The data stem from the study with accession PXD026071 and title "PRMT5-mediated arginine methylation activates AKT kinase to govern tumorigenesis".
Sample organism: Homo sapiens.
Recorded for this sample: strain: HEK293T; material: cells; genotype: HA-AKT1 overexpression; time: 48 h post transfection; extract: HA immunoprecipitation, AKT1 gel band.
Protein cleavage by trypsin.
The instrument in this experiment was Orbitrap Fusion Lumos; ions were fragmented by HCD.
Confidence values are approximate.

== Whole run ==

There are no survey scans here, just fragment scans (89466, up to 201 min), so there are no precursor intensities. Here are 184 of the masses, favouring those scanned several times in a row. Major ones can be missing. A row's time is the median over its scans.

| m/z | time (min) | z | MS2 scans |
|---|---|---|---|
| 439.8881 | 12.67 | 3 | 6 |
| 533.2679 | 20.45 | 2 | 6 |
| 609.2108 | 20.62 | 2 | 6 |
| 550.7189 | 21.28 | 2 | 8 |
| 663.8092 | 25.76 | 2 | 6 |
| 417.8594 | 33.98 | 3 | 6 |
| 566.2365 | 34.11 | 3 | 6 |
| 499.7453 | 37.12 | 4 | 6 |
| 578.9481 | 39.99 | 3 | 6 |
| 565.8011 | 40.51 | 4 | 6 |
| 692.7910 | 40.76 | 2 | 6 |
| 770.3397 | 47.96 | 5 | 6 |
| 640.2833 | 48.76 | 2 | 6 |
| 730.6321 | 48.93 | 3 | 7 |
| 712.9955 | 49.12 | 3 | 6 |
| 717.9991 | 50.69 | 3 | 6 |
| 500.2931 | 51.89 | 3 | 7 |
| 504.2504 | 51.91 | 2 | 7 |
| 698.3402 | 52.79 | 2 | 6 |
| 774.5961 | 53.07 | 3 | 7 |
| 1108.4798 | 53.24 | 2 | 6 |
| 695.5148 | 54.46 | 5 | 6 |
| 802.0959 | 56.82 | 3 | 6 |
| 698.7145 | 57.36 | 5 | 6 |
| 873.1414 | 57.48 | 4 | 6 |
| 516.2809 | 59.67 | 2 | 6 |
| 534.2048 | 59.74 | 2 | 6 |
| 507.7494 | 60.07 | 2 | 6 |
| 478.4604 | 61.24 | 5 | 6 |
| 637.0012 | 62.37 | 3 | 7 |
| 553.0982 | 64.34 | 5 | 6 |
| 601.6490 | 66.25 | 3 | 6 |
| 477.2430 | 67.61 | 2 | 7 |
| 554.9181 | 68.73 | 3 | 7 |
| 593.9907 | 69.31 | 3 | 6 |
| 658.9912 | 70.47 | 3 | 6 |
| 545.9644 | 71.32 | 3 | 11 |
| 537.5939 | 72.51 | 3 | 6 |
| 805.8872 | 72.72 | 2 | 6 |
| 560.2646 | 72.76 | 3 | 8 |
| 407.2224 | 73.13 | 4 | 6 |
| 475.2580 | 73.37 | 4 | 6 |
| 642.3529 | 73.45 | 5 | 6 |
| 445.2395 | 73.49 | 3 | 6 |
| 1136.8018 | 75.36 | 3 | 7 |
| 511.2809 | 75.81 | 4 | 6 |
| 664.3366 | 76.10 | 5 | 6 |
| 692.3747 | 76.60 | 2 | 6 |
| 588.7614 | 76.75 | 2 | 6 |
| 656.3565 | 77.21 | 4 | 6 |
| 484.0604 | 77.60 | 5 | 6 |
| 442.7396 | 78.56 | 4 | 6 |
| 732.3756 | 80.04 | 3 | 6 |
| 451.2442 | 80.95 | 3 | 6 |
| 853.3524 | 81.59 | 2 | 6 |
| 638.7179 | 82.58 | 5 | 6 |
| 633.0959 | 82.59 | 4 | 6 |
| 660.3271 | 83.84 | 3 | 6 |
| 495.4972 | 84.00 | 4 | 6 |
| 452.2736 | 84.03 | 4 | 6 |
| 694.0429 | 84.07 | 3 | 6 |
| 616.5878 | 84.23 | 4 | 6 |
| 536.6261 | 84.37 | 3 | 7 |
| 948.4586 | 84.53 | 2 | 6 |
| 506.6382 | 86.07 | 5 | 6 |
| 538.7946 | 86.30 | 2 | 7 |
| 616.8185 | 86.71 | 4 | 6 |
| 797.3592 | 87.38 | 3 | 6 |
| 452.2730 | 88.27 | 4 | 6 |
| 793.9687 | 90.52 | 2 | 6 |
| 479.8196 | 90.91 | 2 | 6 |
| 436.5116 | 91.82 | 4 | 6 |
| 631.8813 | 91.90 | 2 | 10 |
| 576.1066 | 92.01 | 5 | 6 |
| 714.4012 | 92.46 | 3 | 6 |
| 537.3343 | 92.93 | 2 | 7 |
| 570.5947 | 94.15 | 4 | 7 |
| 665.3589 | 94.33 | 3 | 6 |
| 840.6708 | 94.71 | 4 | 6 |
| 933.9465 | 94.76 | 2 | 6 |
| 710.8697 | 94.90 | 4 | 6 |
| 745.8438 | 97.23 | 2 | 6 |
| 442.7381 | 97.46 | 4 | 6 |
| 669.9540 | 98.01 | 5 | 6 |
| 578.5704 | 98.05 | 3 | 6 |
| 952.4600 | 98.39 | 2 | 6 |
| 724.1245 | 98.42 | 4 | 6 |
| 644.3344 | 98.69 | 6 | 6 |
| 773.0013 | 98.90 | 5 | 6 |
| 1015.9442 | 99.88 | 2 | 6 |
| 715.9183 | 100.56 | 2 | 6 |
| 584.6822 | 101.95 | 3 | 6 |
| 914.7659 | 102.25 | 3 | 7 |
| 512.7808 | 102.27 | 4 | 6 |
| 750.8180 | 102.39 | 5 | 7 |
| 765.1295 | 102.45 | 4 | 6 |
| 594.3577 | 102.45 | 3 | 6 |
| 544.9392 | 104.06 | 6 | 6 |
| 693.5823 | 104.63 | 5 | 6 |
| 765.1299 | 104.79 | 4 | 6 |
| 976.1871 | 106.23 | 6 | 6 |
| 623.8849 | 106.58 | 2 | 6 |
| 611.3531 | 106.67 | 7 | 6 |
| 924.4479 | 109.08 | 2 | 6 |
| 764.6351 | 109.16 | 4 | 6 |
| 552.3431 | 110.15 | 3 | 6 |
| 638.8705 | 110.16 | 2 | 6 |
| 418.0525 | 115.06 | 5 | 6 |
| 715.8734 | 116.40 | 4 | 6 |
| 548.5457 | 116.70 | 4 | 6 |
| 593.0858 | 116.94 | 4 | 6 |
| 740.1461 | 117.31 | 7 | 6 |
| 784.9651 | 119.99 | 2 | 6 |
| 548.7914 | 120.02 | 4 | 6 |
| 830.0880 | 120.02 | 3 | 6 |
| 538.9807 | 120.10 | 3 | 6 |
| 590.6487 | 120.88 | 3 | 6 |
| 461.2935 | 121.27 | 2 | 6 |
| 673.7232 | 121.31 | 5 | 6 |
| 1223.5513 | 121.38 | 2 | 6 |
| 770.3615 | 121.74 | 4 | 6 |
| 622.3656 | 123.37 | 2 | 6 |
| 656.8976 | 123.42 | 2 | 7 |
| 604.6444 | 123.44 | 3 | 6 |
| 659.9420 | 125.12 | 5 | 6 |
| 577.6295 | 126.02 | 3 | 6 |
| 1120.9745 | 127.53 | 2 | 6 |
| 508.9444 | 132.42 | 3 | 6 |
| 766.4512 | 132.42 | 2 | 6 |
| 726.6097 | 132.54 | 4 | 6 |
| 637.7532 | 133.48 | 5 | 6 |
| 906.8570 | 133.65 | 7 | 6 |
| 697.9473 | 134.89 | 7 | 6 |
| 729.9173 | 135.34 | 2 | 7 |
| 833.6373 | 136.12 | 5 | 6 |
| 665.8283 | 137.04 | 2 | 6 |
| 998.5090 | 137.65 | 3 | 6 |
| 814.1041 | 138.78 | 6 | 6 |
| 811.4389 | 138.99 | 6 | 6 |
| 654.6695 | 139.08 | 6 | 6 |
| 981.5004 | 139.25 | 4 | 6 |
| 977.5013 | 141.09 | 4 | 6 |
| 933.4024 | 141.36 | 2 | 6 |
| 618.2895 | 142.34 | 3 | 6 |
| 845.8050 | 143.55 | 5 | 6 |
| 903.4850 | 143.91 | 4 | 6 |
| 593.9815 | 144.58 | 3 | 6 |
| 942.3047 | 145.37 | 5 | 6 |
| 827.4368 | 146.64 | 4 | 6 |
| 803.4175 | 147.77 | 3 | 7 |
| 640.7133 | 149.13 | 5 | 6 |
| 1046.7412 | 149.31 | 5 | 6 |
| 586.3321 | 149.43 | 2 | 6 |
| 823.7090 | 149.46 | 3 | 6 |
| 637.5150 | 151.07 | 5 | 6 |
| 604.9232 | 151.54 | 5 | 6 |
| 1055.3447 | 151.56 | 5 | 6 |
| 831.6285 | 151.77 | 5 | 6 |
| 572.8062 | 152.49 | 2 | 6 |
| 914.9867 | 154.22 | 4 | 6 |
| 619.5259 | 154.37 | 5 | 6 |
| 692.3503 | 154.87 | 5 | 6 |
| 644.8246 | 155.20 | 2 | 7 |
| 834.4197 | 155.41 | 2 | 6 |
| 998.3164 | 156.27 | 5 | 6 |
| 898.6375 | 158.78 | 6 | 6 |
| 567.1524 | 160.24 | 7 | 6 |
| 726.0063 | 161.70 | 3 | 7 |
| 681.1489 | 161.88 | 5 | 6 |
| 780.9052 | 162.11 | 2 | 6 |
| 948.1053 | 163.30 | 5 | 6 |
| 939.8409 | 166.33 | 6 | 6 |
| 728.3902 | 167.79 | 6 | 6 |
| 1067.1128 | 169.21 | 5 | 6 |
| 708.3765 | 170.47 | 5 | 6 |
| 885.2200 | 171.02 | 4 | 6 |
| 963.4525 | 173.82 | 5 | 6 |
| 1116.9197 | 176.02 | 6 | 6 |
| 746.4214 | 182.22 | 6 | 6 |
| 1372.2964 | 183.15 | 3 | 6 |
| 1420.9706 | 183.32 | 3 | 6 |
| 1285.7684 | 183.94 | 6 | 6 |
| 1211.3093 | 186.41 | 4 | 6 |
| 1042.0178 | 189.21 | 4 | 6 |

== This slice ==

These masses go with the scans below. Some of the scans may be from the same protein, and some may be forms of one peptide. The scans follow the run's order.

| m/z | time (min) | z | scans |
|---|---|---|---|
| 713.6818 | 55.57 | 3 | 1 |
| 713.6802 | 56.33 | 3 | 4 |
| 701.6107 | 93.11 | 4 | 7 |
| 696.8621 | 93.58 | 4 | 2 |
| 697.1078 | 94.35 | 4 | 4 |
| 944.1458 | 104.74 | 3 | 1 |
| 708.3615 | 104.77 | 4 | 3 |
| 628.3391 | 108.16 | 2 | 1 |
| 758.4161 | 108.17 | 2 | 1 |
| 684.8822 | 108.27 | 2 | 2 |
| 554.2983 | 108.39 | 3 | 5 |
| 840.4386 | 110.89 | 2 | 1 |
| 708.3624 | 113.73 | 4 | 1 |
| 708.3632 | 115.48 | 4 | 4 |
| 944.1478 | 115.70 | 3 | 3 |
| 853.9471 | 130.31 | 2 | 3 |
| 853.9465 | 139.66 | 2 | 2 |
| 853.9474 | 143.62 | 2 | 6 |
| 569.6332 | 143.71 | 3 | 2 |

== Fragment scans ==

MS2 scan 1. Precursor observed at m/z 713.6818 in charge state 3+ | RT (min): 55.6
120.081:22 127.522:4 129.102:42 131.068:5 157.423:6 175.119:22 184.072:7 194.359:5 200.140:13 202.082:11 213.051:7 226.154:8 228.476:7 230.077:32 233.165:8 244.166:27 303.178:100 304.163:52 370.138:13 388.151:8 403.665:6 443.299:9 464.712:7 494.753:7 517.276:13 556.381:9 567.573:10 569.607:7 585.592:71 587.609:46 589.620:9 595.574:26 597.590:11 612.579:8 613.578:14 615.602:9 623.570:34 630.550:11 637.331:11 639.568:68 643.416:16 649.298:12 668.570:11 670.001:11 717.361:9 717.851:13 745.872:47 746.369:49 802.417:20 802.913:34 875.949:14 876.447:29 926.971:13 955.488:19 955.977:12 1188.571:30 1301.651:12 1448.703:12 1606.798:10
Peak labels:
y1: 175.12
y2: 303.18
y4: 517.28
y11 2+: 717.85
y12 2+: 746.37
y13 2+: 802.91
y14 2+: 876.45
y15 2+: 926.97
y16 2+: 955.49
b2: 230.08
b4: 388.15
b2-NH3: 213.05
b4-H2O: 370.14
a2: 202.08
F immonium: 120.08
Candidate: NDGTFIGYKERPQ(+0.98)DVDQR, fair, 80%; alternatively something else, speculative, 20%
From: RAC-alpha serine/threonine-protein kinase (AKT1, P31749), if the peptide is right

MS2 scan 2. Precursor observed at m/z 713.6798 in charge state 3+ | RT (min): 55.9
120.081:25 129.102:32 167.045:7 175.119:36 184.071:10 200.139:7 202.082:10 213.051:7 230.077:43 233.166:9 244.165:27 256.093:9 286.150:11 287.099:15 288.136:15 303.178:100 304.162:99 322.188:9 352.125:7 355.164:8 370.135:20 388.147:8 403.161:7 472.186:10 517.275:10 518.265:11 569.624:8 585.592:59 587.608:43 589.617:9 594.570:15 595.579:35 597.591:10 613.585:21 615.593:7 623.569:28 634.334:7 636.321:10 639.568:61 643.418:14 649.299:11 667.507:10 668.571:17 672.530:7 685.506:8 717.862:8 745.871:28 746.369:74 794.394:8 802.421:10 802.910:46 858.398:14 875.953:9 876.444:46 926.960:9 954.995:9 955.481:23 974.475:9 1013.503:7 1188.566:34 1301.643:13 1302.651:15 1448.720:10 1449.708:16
Peak labels:
y1: 175.12
y2: 303.18
y4: 517.28
y7: 858.40
y10 2+: 636.32
y11 2+: 717.86
y12 2+: 746.37
y13 2+: 802.91
y14 2+: 876.44
y15 2+: 926.96
y16 2+: 955.48
b2: 230.08
b3: 287.10
b4: 388.15
y2-NH3: 286.15
y13-NH3 2+: 794.39
b2-NH3: 213.05
b4-H2O: 370.14
a2: 202.08
F immonium: 120.08
Candidate: NDGTFIGYKERPQ(+0.98)DVDQR, fair, 70%; alternatively NDGTFIGYKERPQDVDQ(+0.98)R, speculative, 20%
Too few site-determining ions to place the modification firmly.
From: RAC-alpha serine/threonine-protein kinase (AKT1, P31749)

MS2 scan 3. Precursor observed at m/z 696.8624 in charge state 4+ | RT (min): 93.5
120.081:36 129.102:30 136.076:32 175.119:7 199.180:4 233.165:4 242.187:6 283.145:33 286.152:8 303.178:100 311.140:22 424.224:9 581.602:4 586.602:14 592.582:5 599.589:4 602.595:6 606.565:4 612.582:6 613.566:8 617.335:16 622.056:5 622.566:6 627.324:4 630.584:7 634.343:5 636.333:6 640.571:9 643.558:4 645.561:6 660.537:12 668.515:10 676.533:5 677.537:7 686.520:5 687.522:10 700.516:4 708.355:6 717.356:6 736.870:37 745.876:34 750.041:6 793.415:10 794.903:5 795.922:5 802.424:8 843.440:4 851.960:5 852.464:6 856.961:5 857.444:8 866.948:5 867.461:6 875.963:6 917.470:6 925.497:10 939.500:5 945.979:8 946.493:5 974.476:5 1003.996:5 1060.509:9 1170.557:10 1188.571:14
Peak labels: no ion series assigned
Candidate: no peptide assigned

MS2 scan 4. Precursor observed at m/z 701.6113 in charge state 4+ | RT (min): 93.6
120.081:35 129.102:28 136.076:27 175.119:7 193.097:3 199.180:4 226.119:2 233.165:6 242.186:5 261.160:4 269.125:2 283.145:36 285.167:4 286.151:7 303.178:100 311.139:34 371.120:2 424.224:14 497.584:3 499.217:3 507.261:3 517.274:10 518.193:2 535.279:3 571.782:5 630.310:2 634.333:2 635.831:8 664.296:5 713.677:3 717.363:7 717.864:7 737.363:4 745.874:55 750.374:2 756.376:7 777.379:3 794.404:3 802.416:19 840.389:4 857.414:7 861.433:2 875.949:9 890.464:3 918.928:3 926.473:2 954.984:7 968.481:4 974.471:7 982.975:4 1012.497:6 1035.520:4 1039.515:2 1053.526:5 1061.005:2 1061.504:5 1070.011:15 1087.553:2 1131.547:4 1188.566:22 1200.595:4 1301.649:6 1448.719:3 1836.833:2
Peak labels:
y1: 175.12
y2: 303.18
y4: 517.27
y7: 857.41
y8 2+: 507.26
y9 2+: 571.78
y10 2+: 635.83
y11 2+: 717.36
y12 2+: 745.87
y12 3+: 497.58
y13 2+: 802.42
y13 3+: 535.28
y14 2+: 875.95
y15 2+: 926.47
y16 2+: 954.98
y17 2+: 1012.50
y18 2+: 1070.01
y18 3+: 713.68
y19 3+: 756.38
b2: 311.14
b3: 424.22
b9: 1053.53
b10: 1200.60
y2-H2O: 285.17
y2-NH3: 286.15
y7-NH3: 840.39
y12-NH3 2+: 737.36
y18-H2O 2+: 1061.01
y18-NH3 2+: 1061.50
b9-H2O: 1035.52
a2: 283.15
PQ internal: 226.12
FL-CO internal: 233.17
LK internal: 242.19
FL internal: 261.16
F immonium: 120.08
Y immonium: 136.08
y11 2+ M+1: 717.86
Candidate: YFLLKN(+0.98)DGTFIGYKERPQDVDQR, firm, 99%
From: RAC-alpha serine/threonine-protein kinase (AKT1, P31749)

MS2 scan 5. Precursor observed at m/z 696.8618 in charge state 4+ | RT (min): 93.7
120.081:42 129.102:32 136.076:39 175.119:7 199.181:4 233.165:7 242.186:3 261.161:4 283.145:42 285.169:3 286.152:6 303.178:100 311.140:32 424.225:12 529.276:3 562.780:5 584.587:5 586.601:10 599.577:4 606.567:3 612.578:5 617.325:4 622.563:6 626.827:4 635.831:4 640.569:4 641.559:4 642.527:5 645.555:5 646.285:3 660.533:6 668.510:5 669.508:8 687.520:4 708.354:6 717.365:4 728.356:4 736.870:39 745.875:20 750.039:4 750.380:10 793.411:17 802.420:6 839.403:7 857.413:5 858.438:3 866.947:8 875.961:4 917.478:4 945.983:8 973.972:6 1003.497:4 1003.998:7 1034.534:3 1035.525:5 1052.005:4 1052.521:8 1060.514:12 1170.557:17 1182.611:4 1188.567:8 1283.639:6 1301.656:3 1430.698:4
Peak labels: no ion series assigned
Candidate: no confident match

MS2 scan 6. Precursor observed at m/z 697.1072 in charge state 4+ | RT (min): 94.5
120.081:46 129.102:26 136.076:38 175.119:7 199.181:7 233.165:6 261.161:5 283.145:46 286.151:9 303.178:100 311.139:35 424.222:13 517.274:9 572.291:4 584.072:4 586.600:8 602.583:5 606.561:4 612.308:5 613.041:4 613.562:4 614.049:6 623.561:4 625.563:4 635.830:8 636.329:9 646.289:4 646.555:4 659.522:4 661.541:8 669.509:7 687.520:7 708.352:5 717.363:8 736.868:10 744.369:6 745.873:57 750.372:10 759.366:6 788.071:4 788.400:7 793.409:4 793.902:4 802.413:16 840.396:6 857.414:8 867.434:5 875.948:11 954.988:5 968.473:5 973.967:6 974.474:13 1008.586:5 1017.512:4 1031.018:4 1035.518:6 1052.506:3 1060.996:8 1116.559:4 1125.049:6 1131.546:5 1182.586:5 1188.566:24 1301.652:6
Against scan 4, the neutral mass is about 18.02 Da lighter. Shared peaks include that scan's y4, y7, y10 2+, y11 2+, y12 2+, y13 2+, y14 2+ and y16 2+. Moved by the same mass, divided by the ion's charge: scan 4's b9 to 1035.52, b10 to 1182.59, y18 2+ to 1061.00, y19 3+ to 750.37.
Peak labels:
y1: 175.12
y2: 303.18
y4: 517.27
y7: 857.41
y10 2+: 635.83
y11 2+: 717.36
y12 2+: 745.87
y13 2+: 802.41
y14 2+: 875.95
y16 2+: 954.99
y18 2+: 1061.00
y19 2+: 1125.05
y19 3+: 750.37
y20 3+: 788.07
b2: 311.14
b3: 424.22
b9: 1035.52
b10: 1182.59
y2-NH3: 286.15
y11-H2O 2+: 708.35
y12-H2O 2+: 736.87
y13-H2O 2+: 793.41
y13-NH3 2+: 793.90
y14-NH3 2+: 867.43
b9-H2O: 1017.51
a2: 283.15
FL-CO internal: 233.17
FL internal: 261.16
F immonium: 120.08
Y immonium: 136.08
y10 2+ M+1: 636.33
y20 3+ M+1: 788.40
Candidate: YFLLKN(-17.03)DGTFIGYKERPQDVDQR, fair, 70%; alternatively something else, speculative, 30%
From: RAC-alpha serine/threonine-protein kinase (AKT1, P31749), if the peptide is right

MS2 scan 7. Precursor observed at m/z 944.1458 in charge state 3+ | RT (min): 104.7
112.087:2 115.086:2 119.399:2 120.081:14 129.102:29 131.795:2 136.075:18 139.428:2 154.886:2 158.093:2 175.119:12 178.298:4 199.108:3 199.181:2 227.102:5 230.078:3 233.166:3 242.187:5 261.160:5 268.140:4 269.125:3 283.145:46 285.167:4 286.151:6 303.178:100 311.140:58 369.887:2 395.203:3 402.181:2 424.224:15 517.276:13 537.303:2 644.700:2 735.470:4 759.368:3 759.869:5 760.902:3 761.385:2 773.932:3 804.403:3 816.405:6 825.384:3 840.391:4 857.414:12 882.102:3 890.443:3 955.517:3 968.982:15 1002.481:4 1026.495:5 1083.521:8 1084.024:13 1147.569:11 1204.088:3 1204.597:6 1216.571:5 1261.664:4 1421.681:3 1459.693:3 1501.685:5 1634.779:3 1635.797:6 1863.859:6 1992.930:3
Compared with scan 4, this peptide measures about 27.00 Da heavier. The peaks in common include scan 4's b2, b3, y1, y2, y4 and y7. Shifted by that mass, divided by the ion's charge: scan 4's y18 2+ to 1083.52.
Peak labels:
y1: 175.12
y2: 303.18
y4: 517.28
y7: 857.41
y12 2+: 759.87
y13 2+: 816.41
y16 2+: 968.98
y17 2+: 1026.50
y18 2+: 1083.52
y19 2+: 1147.57
b2: 311.14
b3: 424.22
b4: 537.30
y1-NH3: 158.09
y2-H2O: 285.17
y2-NH3: 286.15
y7-NH3: 840.39
a2: 283.15
ND internal: 230.08
FL-CO internal: 233.17
LK internal: 242.19
FL internal: 261.16
R-NH3 immonium: 112.09
F immonium: 120.08
Y immonium: 136.08
y18 2+ M+1: 1084.02
Candidate: YFLLKNDGTFIGYK(+27.99)ERPQDVDQR, good, 85%; alternatively something else, speculative, 15%
From: RAC-alpha serine/threonine-protein kinase (AKT1, P31749)

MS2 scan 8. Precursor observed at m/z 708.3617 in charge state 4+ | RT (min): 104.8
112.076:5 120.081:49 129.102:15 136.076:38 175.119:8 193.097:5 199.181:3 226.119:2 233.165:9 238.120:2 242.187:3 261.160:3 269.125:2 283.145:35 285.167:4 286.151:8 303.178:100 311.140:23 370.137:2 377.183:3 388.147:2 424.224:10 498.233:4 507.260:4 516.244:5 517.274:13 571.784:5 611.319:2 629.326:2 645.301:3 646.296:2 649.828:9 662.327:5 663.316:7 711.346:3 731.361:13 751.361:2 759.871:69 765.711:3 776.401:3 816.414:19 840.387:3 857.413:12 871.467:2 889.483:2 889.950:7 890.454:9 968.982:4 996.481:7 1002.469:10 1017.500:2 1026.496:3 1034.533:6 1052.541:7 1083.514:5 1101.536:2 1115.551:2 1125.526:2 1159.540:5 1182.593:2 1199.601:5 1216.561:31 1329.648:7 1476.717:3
Same neutral mass as scan 7, at another charge and at about the same time. Shared peaks include that scan's y2, y4, y7, y12 2+, y13 2+, y16 2+, y17 2+ and y18 2+.
Peak labels:
y1: 175.12
y2: 303.18
y4: 517.27
y7: 857.41
y8 2+: 507.26
y9 2+: 571.78
y10 2+: 649.83
y11 2+: 731.36
y12 2+: 759.87
y13 2+: 816.41
y14 2+: 889.95
y16 2+: 968.98
y17 2+: 1026.50
y18 2+: 1083.51
b2: 311.14
b3: 424.22
b9: 1052.54
y2-H2O: 285.17
y2-NH3: 286.15
y7-NH3: 840.39
y8-NH3: 996.48
y9-NH3: 1125.53
y12-NH3 2+: 751.36
b9-H2O: 1034.53
b10-NH3: 1182.59
a2: 283.15
PQ internal: 226.12
FL-CO internal: 233.17
LK internal: 242.19
FL internal: 261.16
GYK(+27.99) internal: 377.18
NDGT internal: 388.15
F immonium: 120.08
Y immonium: 136.08
y14 2+ M+1: 890.45
Candidate: YFLLKNDGTFIGYK(+27.99)ERPQDVDQR, good, 90%
From: RAC-alpha serine/threonine-protein kinase (AKT1, P31749)

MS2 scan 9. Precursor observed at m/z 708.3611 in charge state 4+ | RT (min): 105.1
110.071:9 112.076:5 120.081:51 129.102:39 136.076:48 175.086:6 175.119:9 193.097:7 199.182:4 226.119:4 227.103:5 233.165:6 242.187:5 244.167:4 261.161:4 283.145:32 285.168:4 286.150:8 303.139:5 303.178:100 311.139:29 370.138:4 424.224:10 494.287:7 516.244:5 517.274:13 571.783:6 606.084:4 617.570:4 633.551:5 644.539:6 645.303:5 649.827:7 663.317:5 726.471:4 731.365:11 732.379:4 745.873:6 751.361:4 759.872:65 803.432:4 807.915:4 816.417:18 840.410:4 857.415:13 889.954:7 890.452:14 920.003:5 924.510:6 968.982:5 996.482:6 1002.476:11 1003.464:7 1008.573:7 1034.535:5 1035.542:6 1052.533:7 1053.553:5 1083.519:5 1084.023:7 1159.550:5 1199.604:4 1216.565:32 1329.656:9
The same neutral mass as scan 7, in a different charge state and at about the same time. The peaks in common include scan 7's y1, y2, y4, y7, y12 2+, y13 2+, y16 2+ and y18 2+.
Peak labels:
y1: 175.12
y2: 303.18
y4: 517.27
y7: 857.42
y9 2+: 571.78
y10 2+: 649.83
y11 2+: 731.37
y12 2+: 759.87
y13 2+: 816.42
y14 2+: 889.95
y16 2+: 968.98
y18 2+: 1083.52
b2: 311.14
b3: 424.22
b9: 1052.53
b10: 1199.60
y2-H2O: 285.17
y2-NH3: 286.15
y8-NH3: 996.48
y12-NH3 2+: 751.36
b9-H2O: 1034.54
a2: 283.15
PQ internal: 226.12
FL-CO internal: 233.17
LK internal: 242.19
FL internal: 261.16
F immonium: 120.08
Y immonium: 136.08
y14 2+ M+1: 890.45
b9-H2O M+1: 1035.54
y18 2+ M+1: 1084.02
Candidate: YFLLKNDGTFIGYK(+27.99)ERPQDVDQR, good, 90%
From: RAC-alpha serine/threonine-protein kinase (AKT1, P31749)

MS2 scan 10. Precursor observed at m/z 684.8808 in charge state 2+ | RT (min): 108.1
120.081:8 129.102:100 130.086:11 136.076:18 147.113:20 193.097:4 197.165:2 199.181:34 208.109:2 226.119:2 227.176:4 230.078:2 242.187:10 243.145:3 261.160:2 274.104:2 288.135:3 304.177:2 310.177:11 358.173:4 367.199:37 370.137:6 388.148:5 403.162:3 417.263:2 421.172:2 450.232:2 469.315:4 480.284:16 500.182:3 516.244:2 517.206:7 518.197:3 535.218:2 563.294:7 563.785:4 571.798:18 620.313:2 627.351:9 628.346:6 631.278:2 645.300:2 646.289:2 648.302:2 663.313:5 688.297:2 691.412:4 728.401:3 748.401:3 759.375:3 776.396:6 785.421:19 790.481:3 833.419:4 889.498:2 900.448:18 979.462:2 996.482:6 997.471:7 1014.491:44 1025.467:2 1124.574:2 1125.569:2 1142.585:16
Peak labels:
y1: 147.11
y2: 310.18
y3: 367.20
y4: 480.28
y5: 627.35
y6: 728.40
y7: 785.42
y8: 900.45
y9: 1014.49
y10: 1142.59
y10 2+: 571.80
y11 2+: 628.35
b2: 227.18
b4: 469.32
y1-H2O: 129.10
y1-NH3: 130.09
y9-H2O: 996.48
y9-NH3: 997.47
y10-H2O: 1124.57
y10-NH3: 1125.57
a2: 199.18
ND internal: 230.08
LK internal: 242.19
KN internal: 243.15
FI internal: 261.16
DGT internal: 274.10
KND internal: 358.17
NDGT internal: 388.15
DGTF internal: 421.17
F immonium: 120.08
Y immonium: 136.08
Candidate: LLKNDGTFIGYK, firm, 99%
From: RAC-alpha serine/threonine-protein kinase (AKT1, P31749)

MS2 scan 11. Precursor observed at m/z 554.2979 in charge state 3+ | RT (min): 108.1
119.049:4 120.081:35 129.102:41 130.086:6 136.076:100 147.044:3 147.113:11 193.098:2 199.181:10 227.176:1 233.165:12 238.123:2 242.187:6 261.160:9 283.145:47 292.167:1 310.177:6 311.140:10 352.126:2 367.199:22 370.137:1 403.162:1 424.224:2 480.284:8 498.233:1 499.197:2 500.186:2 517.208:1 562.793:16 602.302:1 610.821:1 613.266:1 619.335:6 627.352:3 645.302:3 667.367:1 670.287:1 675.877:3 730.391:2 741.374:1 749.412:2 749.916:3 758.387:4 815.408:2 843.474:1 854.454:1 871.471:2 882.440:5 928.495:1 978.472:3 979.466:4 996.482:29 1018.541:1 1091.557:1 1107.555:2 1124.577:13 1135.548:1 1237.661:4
Compared with scan 10, this peptide measures about 292.12 Da heavier. Recurring here: that scan's y1, y2, y3, y4 and y5.
Peak labels:
y1: 147.11
y2: 310.18
y3: 367.20
y4: 480.28
y5: 627.35
y8: 882.44
y9: 996.48
y10: 1124.58
y10 2+: 562.79
y11: 1237.66
y11 2+: 619.34
y12 2+: 675.88
y13 2+: 749.41
b2: 311.14
b3: 424.22
y1-H2O: 129.10
y1-NH3: 130.09
y2-H2O: 292.17
y9-H2O: 978.47
y10-NH3: 1107.56
y11-NH3 2+: 610.82
y12-NH3 2+: 667.37
a2: 283.15
LL-CO internal: 199.18
LL internal: 227.18
FL-CO internal: 233.17
LK internal: 242.19
FL internal: 261.16
ND(-18.01)GT internal: 370.14
D(-18.01)GTF internal: 403.16
F immonium: 120.08
Y immonium: 136.08
y13 2+ M+1: 749.92
Candidate: YFLLKND(-18.01)GTFIGYK, fair, 70%; alternatively YFLLKNDGT(-18.01)FIGYK, speculative, 15%
Too few site-determining ions to place the modification firmly.
From: RAC-alpha serine/threonine-protein kinase (AKT1, P31749)

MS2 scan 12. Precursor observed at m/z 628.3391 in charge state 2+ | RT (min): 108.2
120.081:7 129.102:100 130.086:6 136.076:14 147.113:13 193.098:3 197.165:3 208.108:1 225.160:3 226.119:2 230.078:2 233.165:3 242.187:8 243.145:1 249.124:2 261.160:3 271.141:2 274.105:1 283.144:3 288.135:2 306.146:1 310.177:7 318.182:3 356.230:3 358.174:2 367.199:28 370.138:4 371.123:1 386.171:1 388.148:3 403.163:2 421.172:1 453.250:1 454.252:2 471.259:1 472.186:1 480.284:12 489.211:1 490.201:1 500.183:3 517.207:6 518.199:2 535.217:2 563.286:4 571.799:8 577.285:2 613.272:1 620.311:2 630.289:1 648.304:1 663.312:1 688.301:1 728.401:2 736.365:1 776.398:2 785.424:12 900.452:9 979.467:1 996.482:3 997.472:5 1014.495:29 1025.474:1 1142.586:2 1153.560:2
Relative to scan 10, the neutral mass is about 113.08 Da lighter. Shared peaks include scan 10's y3, y4, y6, y7, y8, y9, y10 and y10 2+. Moved by the same mass: scan 10's b4 to 356.23 (b3 here).
Peak labels:
y1: 147.11
y2: 310.18
y3: 367.20
y4: 480.28
y6: 728.40
y7: 785.42
y8: 900.45
y9: 1014.50
y10: 1142.59
y10 2+: 571.80
b2: 242.19
b3: 356.23
b4: 471.26
b7: 776.40
y1-H2O: 129.10
y1-NH3: 130.09
y9-H2O: 996.48
y9-NH3: 997.47
y10-NH3 2+: 563.29
b2-NH3: 225.16
b4-H2O: 453.25
ND internal: 230.08
FI-CO internal: 233.17
KN internal: 243.15
TF internal: 249.12
FI internal: 261.16
DGT internal: 274.11
GTF-H2O internal: 288.14
GTF internal: 306.15
FIG internal: 318.18
KND internal: 358.17
NDGT internal: 388.15
DGTF internal: 421.17
F immonium: 120.08
Y immonium: 136.08
Candidate: LKNDGTFIGYK, firm, 99%
From: RAC-alpha serine/threonine-protein kinase (AKT1, P31749)

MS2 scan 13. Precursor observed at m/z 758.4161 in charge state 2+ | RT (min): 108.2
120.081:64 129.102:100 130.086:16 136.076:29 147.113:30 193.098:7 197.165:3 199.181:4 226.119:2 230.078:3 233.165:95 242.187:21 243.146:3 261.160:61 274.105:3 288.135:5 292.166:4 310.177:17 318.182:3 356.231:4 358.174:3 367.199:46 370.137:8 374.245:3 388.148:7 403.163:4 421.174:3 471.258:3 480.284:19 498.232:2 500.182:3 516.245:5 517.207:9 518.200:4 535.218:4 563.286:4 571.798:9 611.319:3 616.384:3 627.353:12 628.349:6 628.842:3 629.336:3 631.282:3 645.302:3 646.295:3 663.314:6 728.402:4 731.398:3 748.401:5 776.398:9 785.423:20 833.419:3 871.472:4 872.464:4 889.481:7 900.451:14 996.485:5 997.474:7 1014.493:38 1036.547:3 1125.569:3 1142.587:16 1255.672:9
Relative to scan 10, the neutral mass is about 147.07 Da heavier. The peaks in common include that scan's y4, y5, y6, y7, y8, y9, y10 and y10 2+. Moved by the same mass: that scan's b2 to 374.25 (b3 here), b4 to 616.38 (b5 here).
Peak labels:
y1: 147.11
y2: 310.18
y3: 367.20
y4: 480.28
y5: 627.35
y6: 728.40
y7: 785.42
y8: 900.45
y9: 1014.49
y10: 1142.59
y10 2+: 571.80
y11: 1255.67
b2: 261.16
b3: 374.25
b5: 616.38
b8: 889.48
b9: 1036.55
y1-H2O: 129.10
y1-NH3: 130.09
y2-H2O: 292.17
y9-H2O: 996.49
y9-NH3: 997.47
y10-NH3: 1125.57
y10-NH3 2+: 563.29
b3-H2O: 356.23
b8-H2O: 871.47
a2: 233.17
ND internal: 230.08
LK internal: 242.19
KN internal: 243.15
DGT internal: 274.11
FIG internal: 318.18
KND internal: 358.17
NDGT internal: 388.15
DGTF internal: 421.17
LKND internal: 471.26
F immonium: 120.08
Y immonium: 136.08
Candidate: FLLKNDGTFIGYK, firm, 99%
From: RAC-alpha serine/threonine-protein kinase (AKT1, P31749)

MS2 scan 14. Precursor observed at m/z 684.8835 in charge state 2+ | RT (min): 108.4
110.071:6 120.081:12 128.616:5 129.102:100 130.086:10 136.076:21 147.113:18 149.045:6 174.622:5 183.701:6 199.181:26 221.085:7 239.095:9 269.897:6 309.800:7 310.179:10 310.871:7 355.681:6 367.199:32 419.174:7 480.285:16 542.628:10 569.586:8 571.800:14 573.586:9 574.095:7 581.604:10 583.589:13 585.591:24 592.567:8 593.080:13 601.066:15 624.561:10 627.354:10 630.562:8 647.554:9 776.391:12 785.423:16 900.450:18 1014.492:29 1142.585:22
The same precursor as scan 10 and at about the same time. The peaks in common include scan 10's y3, y4, y5, y7, y8, y9, y10 and y10 2+.
Peak labels:
y1: 147.11
y2: 310.18
y3: 367.20
y4: 480.29
y5: 627.35
y7: 785.42
y8: 900.45
y9: 1014.49
y10: 1142.59
y10 2+: 571.80
y1-H2O: 129.10
y1-NH3: 130.09
a2: 199.18
F immonium: 120.08
Y immonium: 136.08
Candidate: LLKNDGTFIGYK, firm, 99%
From: RAC-alpha serine/threonine-protein kinase (AKT1, P31749)

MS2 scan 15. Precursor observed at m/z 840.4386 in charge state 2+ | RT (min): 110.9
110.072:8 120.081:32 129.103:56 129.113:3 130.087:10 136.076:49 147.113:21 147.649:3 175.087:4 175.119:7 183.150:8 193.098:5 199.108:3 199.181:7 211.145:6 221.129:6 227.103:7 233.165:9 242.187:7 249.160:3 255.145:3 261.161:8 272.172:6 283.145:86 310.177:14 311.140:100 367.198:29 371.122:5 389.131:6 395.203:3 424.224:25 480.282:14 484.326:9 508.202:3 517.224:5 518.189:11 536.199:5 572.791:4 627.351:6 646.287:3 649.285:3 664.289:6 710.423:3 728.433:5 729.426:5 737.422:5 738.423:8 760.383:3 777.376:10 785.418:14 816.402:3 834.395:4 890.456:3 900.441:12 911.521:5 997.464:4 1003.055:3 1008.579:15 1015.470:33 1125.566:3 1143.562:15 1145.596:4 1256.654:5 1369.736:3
Against scan 13, the neutral mass is about 164.04 Da heavier. Shared peaks include that scan's y1, y2, y3, y4, y5, y7 and y8.
Peak labels:
y1: 147.11
y2: 310.18
y3: 367.20
y4: 480.28
y5: 627.35
y7: 785.42
y8: 900.44
y9: 1015.47
y10: 1143.56
y11: 1256.65
y12: 1369.74
b2: 311.14
b3: 424.22
y1-H2O: 129.10
y1-NH3: 130.09
y9-H2O: 997.46
y10-H2O: 1125.57
a2: 283.15
FL-CO internal: 233.17
LK internal: 242.19
FL internal: 261.16
N(+0.98)DGT internal: 389.13
F immonium: 120.08
Y immonium: 136.08
Candidate: YFLLKN(+0.98)DGTFIGYK, firm, 99%
From: RAC-alpha serine/threonine-protein kinase (AKT1, P31749)

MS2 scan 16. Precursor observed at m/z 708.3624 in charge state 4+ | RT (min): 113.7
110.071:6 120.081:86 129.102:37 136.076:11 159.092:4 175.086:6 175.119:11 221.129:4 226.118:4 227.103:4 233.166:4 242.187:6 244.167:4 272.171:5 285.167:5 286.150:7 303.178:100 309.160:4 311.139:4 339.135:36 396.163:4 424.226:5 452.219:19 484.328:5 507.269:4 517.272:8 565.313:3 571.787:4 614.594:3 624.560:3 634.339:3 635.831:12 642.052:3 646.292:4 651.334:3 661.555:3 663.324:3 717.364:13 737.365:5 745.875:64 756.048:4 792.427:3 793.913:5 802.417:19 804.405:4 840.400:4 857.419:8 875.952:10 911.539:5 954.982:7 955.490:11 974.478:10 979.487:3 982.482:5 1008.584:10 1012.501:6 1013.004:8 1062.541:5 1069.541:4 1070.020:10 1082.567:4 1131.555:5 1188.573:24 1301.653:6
Same precursor as scan 8, but 9 min later. A modification may sit on another residue here, which would move the fragments between the two sites. Recurring here: that scan's y1, y2, y4, y7, y8 2+ and y9 2+.
Peak labels:
y1: 175.12
y2: 303.18
y4: 517.27
y7: 857.42
y8 2+: 507.27
y9 2+: 571.79
y10 2+: 635.83
y10 3+: 424.23
y11 2+: 717.36
y12 2+: 745.88
y13 2+: 802.42
y14 2+: 875.95
y16 2+: 954.98
y17 2+: 1012.50
y19 3+: 756.05
b2: 339.14
b3: 452.22
b8: 979.49
y2-H2O: 285.17
y2-NH3: 286.15
y7-NH3: 840.40
y12-NH3 2+: 737.37
y13-NH3 2+: 793.91
b9-H2O: 1062.54
a2: 311.14
PQ internal: 226.12
LK internal: 242.19
F immonium: 120.08
Y immonium: 136.08
y16 2+ M+1: 955.49
y17 2+ M+1: 1013.00
Candidate: (+27.99)-YFLLKNDGTFIGYKERPQDVDQR, good, 85%; alternatively something else, speculative, 15%
From: RAC-alpha serine/threonine-protein kinase (AKT1, P31749)

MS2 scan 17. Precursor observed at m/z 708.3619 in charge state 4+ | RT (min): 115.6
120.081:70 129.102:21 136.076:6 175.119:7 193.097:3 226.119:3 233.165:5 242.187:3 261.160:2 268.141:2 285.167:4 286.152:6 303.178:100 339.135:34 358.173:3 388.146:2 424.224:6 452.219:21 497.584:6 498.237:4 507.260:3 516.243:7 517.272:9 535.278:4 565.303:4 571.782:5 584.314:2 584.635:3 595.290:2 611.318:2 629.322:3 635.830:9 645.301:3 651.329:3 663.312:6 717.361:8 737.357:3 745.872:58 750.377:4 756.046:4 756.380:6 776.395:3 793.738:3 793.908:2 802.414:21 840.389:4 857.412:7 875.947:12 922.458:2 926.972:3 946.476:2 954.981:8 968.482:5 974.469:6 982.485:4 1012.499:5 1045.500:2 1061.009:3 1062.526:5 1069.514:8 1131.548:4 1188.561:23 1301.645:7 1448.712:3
The same precursor as scan 8, but 11 min later. A modification may sit on another residue here, which would move the fragments between the two sites. The peaks in common include that scan's y1, y2, y4, y7, y8 2+ and y9 2+.
Peak labels:
y1: 175.12
y2: 303.18
y4: 517.27
y7: 857.41
y8 2+: 507.26
y9 2+: 571.78
y10 2+: 635.83
y10 3+: 424.22
y11 2+: 717.36
y12 2+: 745.87
y12 3+: 497.58
y13 2+: 802.41
y13 3+: 535.28
y14 2+: 875.95
y16 2+: 954.98
y17 2+: 1012.50
y18 2+: 1069.51
y19 3+: 756.05
y20 3+: 793.74
b2: 339.14
b3: 452.22
b4: 565.30
y2-H2O: 285.17
y2-NH3: 286.15
y7-NH3: 840.39
y12-NH3 2+: 737.36
y13-NH3 2+: 793.91
y16-NH3 2+: 946.48
y18-NH3 2+: 1061.01
b9-H2O: 1062.53
PQ internal: 226.12
FL-CO internal: 233.17
LK internal: 242.19
FL internal: 261.16
KND internal: 358.17
NDGT internal: 388.15
F immonium: 120.08
Y immonium: 136.08
y19 3+ M+1: 756.38
Candidate: (+27.99)-YFLLKNDGTFIGYKERPQDVDQR, good, 85%; alternatively something else, speculative, 15%
From: RAC-alpha serine/threonine-protein kinase (AKT1, P31749)

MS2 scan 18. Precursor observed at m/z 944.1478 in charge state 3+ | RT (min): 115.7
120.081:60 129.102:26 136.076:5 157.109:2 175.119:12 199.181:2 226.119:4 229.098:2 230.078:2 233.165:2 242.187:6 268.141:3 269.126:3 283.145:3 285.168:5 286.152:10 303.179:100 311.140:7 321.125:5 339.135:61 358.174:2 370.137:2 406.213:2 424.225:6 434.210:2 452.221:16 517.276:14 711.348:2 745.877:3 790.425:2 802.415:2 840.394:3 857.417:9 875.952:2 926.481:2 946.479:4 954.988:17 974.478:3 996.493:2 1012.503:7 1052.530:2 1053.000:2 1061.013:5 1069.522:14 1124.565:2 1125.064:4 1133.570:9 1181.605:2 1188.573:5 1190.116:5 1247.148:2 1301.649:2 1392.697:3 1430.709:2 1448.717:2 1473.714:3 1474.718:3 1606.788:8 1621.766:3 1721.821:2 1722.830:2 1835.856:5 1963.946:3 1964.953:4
The same neutral mass as scan 16, in a different charge state, but 2 min later. Recurring here: that scan's y2, y4, y7, y12 2+, y13 2+, y14 2+, y16 2+ and y17 2+.
Peak labels:
y1: 175.12
y2: 303.18
y4: 517.28
y7: 857.42
y12 2+: 745.88
y13 2+: 802.42
y14 2+: 875.95
y15 2+: 926.48
y16 2+: 954.99
y17 2+: 1012.50
y18 2+: 1069.52
y19 2+: 1133.57
y20 2+: 1190.12
b2: 339.14
b3: 452.22
y1-H2O: 157.11
y2-H2O: 285.17
y2-NH3: 286.15
y7-NH3: 840.39
y8-NH3: 996.49
y12-NH3: 1473.71
y16-NH3 2+: 946.48
y18-NH3 2+: 1061.01
y19-NH3 2+: 1125.06
y20-NH3 2+: 1181.61
b2-H2O: 321.13
b3-H2O: 434.21
b6-NH3: 790.43
a2: 311.14
a3: 424.23
PQ internal: 226.12
ND internal: 230.08
LK internal: 242.19
KND internal: 358.17
F immonium: 120.08
Y immonium: 136.08
y12-NH3 M+1: 1474.72
Candidate: (+27.99)-YFLLKNDGTFIGYKERPQDVDQR, good, 85%; alternatively something else, speculative, 15%
From: RAC-alpha serine/threonine-protein kinase (AKT1, P31749)

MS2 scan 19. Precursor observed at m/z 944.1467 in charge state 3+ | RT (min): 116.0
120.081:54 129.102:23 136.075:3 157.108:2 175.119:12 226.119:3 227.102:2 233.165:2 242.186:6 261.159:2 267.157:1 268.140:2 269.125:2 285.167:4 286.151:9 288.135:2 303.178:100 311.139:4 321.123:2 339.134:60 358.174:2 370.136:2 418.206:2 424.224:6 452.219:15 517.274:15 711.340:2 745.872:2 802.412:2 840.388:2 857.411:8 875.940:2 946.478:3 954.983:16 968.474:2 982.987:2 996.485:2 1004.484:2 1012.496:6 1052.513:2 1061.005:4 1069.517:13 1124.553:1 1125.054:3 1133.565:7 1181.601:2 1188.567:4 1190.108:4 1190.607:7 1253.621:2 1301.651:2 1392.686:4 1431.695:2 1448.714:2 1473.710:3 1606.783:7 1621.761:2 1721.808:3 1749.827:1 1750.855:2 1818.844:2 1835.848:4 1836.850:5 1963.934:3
Same neutral mass as scan 17, in a different charge state and at about the same time. Shared peaks include that scan's y4, y7, y12 2+, y13 2+, y14 2+, y16 2+, y17 2+ and y18 2+.
Peak labels:
y1: 175.12
y2: 303.18
y3: 418.21
y4: 517.27
y7: 857.41
y12 2+: 745.87
y13 2+: 802.41
y14 2+: 875.94
y16 2+: 954.98
y17 2+: 1012.50
y18 2+: 1069.52
y19 2+: 1133.57
y20 2+: 1190.11
b2: 339.13
b3: 452.22
y1-H2O: 157.11
y2-H2O: 285.17
y2-NH3: 286.15
y7-NH3: 840.39
y8-NH3: 996.49
y9-H2O: 1124.55
y10-NH3: 1253.62
y12-NH3: 1473.71
y16-NH3 2+: 946.48
y18-NH3 2+: 1061.01
y19-NH3 2+: 1125.05
y20-NH3 2+: 1181.60
b2-H2O: 321.12
a2: 311.14
a3: 424.22
PQ internal: 226.12
FL-CO internal: 233.17
LK internal: 242.19
FL internal: 261.16
KND internal: 358.17
F immonium: 120.08
Y immonium: 136.08
y20 2+ M+1: 1190.61
Candidate: (+27.99)-YFLLKNDGTFIGYKERPQDVDQR, good, 85%; alternatively something else, speculative, 15%
From: RAC-alpha serine/threonine-protein kinase (AKT1, P31749)

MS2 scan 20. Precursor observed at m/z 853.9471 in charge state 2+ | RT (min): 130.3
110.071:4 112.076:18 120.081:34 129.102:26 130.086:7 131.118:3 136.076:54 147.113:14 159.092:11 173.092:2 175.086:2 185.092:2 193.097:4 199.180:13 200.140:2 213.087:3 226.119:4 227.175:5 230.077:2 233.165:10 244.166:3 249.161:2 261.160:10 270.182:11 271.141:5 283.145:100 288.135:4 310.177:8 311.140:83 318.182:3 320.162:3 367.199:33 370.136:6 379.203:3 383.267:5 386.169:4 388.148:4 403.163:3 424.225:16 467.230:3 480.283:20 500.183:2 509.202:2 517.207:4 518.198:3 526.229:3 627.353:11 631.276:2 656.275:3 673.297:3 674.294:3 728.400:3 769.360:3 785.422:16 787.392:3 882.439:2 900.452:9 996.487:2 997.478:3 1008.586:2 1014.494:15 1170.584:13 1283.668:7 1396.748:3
Relative to scan 15, the neutral mass is about 27.02 Da heavier. The peaks in common include that scan's b3, y1, y2, y3, y4, y5, y7 and y8. Moved by the same mass: that scan's y10 to 1170.58, y11 to 1283.67, y12 to 1396.75.
Peak labels:
y1: 147.11
y2: 310.18
y3: 367.20
y4: 480.28
y5: 627.35
y6: 728.40
y7: 785.42
y8: 900.45
y9: 1014.49
y10: 1170.58
y11: 1283.67
y12: 1396.75
b2: 311.14
b3: 424.23
y1-H2O: 129.10
y1-NH3: 130.09
y8-H2O: 882.44
y9-H2O: 996.49
a2: 283.15
LL-CO internal: 199.18
LL internal: 227.18
ND internal: 230.08
FL-CO internal: 233.17
FL internal: 261.16
LK(+27.99) internal: 270.18
K(+27.99)N internal: 271.14
FIG internal: 318.18
LLK(+27.99) internal: 383.27
K(+27.99)ND internal: 386.17
NDGT internal: 388.15
F immonium: 120.08
Y immonium: 136.08
Candidate: YFLLK(+27.99)NDGTFIGYK, good, 90%
From: RAC-alpha serine/threonine-protein kinase (AKT1, P31749)

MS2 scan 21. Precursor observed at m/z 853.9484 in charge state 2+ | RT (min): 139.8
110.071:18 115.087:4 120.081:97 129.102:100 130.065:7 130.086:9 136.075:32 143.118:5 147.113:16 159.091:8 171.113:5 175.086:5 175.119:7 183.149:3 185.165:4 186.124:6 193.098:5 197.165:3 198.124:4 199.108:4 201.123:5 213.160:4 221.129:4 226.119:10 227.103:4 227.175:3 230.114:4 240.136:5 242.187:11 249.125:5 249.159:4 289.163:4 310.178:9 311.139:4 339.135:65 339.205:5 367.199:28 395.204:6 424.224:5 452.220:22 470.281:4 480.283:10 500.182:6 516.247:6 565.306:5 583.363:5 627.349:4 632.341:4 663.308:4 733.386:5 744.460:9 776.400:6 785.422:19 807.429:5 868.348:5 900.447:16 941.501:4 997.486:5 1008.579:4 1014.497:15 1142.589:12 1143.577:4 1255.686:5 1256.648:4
The same precursor as scan 20, but 10 min later. A modification may sit on another residue here, which would move the fragments between the two sites. The peaks in common include that scan's y1, y2, y3, y4, y5, y7, y8 and y9.
Peak labels:
y1: 147.11
y2: 310.18
y3: 367.20
y4: 480.28
y5: 627.35
y7: 785.42
y8: 900.45
y9: 1014.50
y10: 1142.59
y11: 1255.69
b2: 339.14
b3: 452.22
b4: 565.31
y1-H2O: 129.10
y1-NH3: 130.09
a2: 311.14
a3: 424.22
IG-CO internal: 143.12
IG internal: 171.11
TF-CO internal: 221.13
LL internal: 227.18
LK internal: 242.19
TF internal: 249.13
F immonium: 120.08
Y immonium: 136.08
Candidate: (+27.99)-YFLLKNDGTFIGYK, good, 90%
From: RAC-alpha serine/threonine-protein kinase (AKT1, P31749)

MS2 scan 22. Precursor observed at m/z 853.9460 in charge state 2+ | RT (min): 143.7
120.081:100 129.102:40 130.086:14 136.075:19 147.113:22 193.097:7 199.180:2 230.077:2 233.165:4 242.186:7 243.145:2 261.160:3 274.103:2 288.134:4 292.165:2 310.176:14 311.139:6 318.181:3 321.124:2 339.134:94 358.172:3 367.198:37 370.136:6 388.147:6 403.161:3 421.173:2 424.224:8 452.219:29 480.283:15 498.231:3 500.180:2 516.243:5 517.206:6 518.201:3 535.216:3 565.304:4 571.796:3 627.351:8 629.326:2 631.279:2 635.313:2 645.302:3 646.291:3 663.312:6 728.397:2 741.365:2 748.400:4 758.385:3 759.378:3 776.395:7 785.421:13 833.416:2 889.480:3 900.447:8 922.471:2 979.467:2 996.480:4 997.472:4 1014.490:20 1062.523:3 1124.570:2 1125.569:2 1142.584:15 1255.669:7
The same precursor as scan 20, but 13 min later. A modification may sit on another residue here, which would move the fragments between the two sites. The peaks in common include that scan's y2, y3, y4, y5, y6, y7, y8 and y9.
Peak labels:
y1: 147.11
y2: 310.18
y3: 367.20
y4: 480.28
y5: 627.35
y6: 728.40
y7: 785.42
y8: 900.45
y9: 1014.49
y10: 1142.58
y10 2+: 571.80
y11: 1255.67
b2: 339.13
b3: 452.22
b4: 565.30
b7: 922.47
y1-H2O: 129.10
y1-NH3: 130.09
y2-H2O: 292.17
y9-H2O: 996.48
y9-NH3: 997.47
y10-H2O: 1124.57
y10-NH3: 1125.57
b2-H2O: 321.12
b9-H2O: 1062.52
a2: 311.14
a3: 424.22
ND internal: 230.08
FL-CO internal: 233.17
LK internal: 242.19
KN internal: 243.15
FL internal: 261.16
DGT internal: 274.10
FIG internal: 318.18
KND internal: 358.17
NDGT internal: 388.15
DGTF internal: 421.17
F immonium: 120.08
Y immonium: 136.08
Candidate: (+27.99)-YFLLKNDGTFIGYK, good, 90%
From: RAC-alpha serine/threonine-protein kinase (AKT1, P31749)

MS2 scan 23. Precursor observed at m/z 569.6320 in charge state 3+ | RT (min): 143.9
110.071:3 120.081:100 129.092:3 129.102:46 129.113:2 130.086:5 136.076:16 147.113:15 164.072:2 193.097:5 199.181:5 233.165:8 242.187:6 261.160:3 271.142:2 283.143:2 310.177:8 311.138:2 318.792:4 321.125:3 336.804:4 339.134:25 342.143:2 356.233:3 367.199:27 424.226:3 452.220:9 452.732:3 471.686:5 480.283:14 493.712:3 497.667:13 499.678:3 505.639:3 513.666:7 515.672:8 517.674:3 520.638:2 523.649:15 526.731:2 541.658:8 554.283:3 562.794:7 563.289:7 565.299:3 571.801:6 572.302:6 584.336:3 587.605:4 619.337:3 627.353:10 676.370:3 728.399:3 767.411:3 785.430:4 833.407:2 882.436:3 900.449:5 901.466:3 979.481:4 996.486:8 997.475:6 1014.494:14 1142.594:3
Same neutral mass as scan 22, at another charge and at about the same time. The peaks in common include that scan's y4, y5, y6, y7, y8, y9, y10 and y10 2+.
Peak labels:
y1: 147.11
y2: 310.18
y3: 367.20
y4: 480.28
y5: 627.35
y6: 728.40
y7: 785.43
y8: 900.45
y9: 1014.49
y10: 1142.59
y10 2+: 571.80
b2: 339.13
b3: 452.22
b4: 565.30
b8: 979.48
y1-H2O: 129.10
y1-NH3: 130.09
y7-H2O: 767.41
y8-H2O: 882.44
y9-H2O: 996.49
y9-NH3: 997.48
y10-H2O 2+: 562.79
y10-NH3 2+: 563.29
y11-H2O 2+: 619.34
b2-H2O: 321.13
b5-NH3: 676.37
b7-H2O 2+: 452.73
a1: 164.07
a2: 311.14
a3: 424.23
FL-CO internal: 233.17
LK internal: 242.19
FL internal: 261.16
LKN internal: 356.23
F immonium: 120.08
Y immonium: 136.08
y10 2+ M+1: 572.30
Candidate: (+27.99)-YFLLKNDGTFIGYK, good, 85%; alternatively something else, speculative, 15%
From: RAC-alpha serine/threonine-protein kinase (AKT1, P31749)

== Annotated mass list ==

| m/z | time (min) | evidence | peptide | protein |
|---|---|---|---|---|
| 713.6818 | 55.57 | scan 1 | NDGTFIGYKERPQ(+0.98)DVDQR (uncertain) | AKT1, if the peptide is right |
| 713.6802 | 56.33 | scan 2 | NDGTFIGYKERPQ(+0.98)DVDQR (site uncertain) | AKT1 |
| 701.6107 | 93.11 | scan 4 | YFLLKN(+0.98)DGTFIGYKERPQDVDQR | AKT1 |
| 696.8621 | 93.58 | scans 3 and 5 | unknown | - |
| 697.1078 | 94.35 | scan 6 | YFLLKN(-17.03)DGTFIGYKERPQDVDQR (uncertain) | AKT1, if the peptide is right |
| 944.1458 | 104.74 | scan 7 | YFLLKNDGTFIGYK(+27.99)ERPQDVDQR | AKT1 |
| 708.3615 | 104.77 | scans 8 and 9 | YFLLKNDGTFIGYK(+27.99)ERPQDVDQR | AKT1 |
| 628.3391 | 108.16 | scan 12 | LKNDGTFIGYK | AKT1 |
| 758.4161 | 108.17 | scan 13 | FLLKNDGTFIGYK | AKT1 |
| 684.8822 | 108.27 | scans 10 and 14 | LLKNDGTFIGYK | AKT1 |
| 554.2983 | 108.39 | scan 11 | YFLLKND(-18.01)GTFIGYK (site uncertain) | AKT1 |
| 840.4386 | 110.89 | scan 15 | YFLLKN(+0.98)DGTFIGYK | AKT1 |
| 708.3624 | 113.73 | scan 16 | (+27.99)-YFLLKNDGTFIGYKERPQDVDQR | AKT1 |
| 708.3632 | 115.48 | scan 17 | (+27.99)-YFLLKNDGTFIGYKERPQDVDQR | AKT1 |
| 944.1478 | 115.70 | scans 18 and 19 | (+27.99)-YFLLKNDGTFIGYKERPQDVDQR | AKT1 |
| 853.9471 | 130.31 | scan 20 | YFLLK(+27.99)NDGTFIGYK | AKT1 |
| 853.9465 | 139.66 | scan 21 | (+27.99)-YFLLKNDGTFIGYK | AKT1 |
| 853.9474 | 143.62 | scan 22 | (+27.99)-YFLLKNDGTFIGYK | AKT1 |
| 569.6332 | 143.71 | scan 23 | (+27.99)-YFLLKNDGTFIGYK | AKT1 |

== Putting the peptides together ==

- Scans 2, 4, 7, 8, 9, 10, 11, 12, 13, 14, 15, 16, 17, 18, 19, 20, 21, 22 and 23: 6 peptides of RAC-alpha serine/threonine-protein kinase (AKT1, P31749). These scans cover residues 26-48 of its 480 residues. Scans 1 and 6 may belong here too.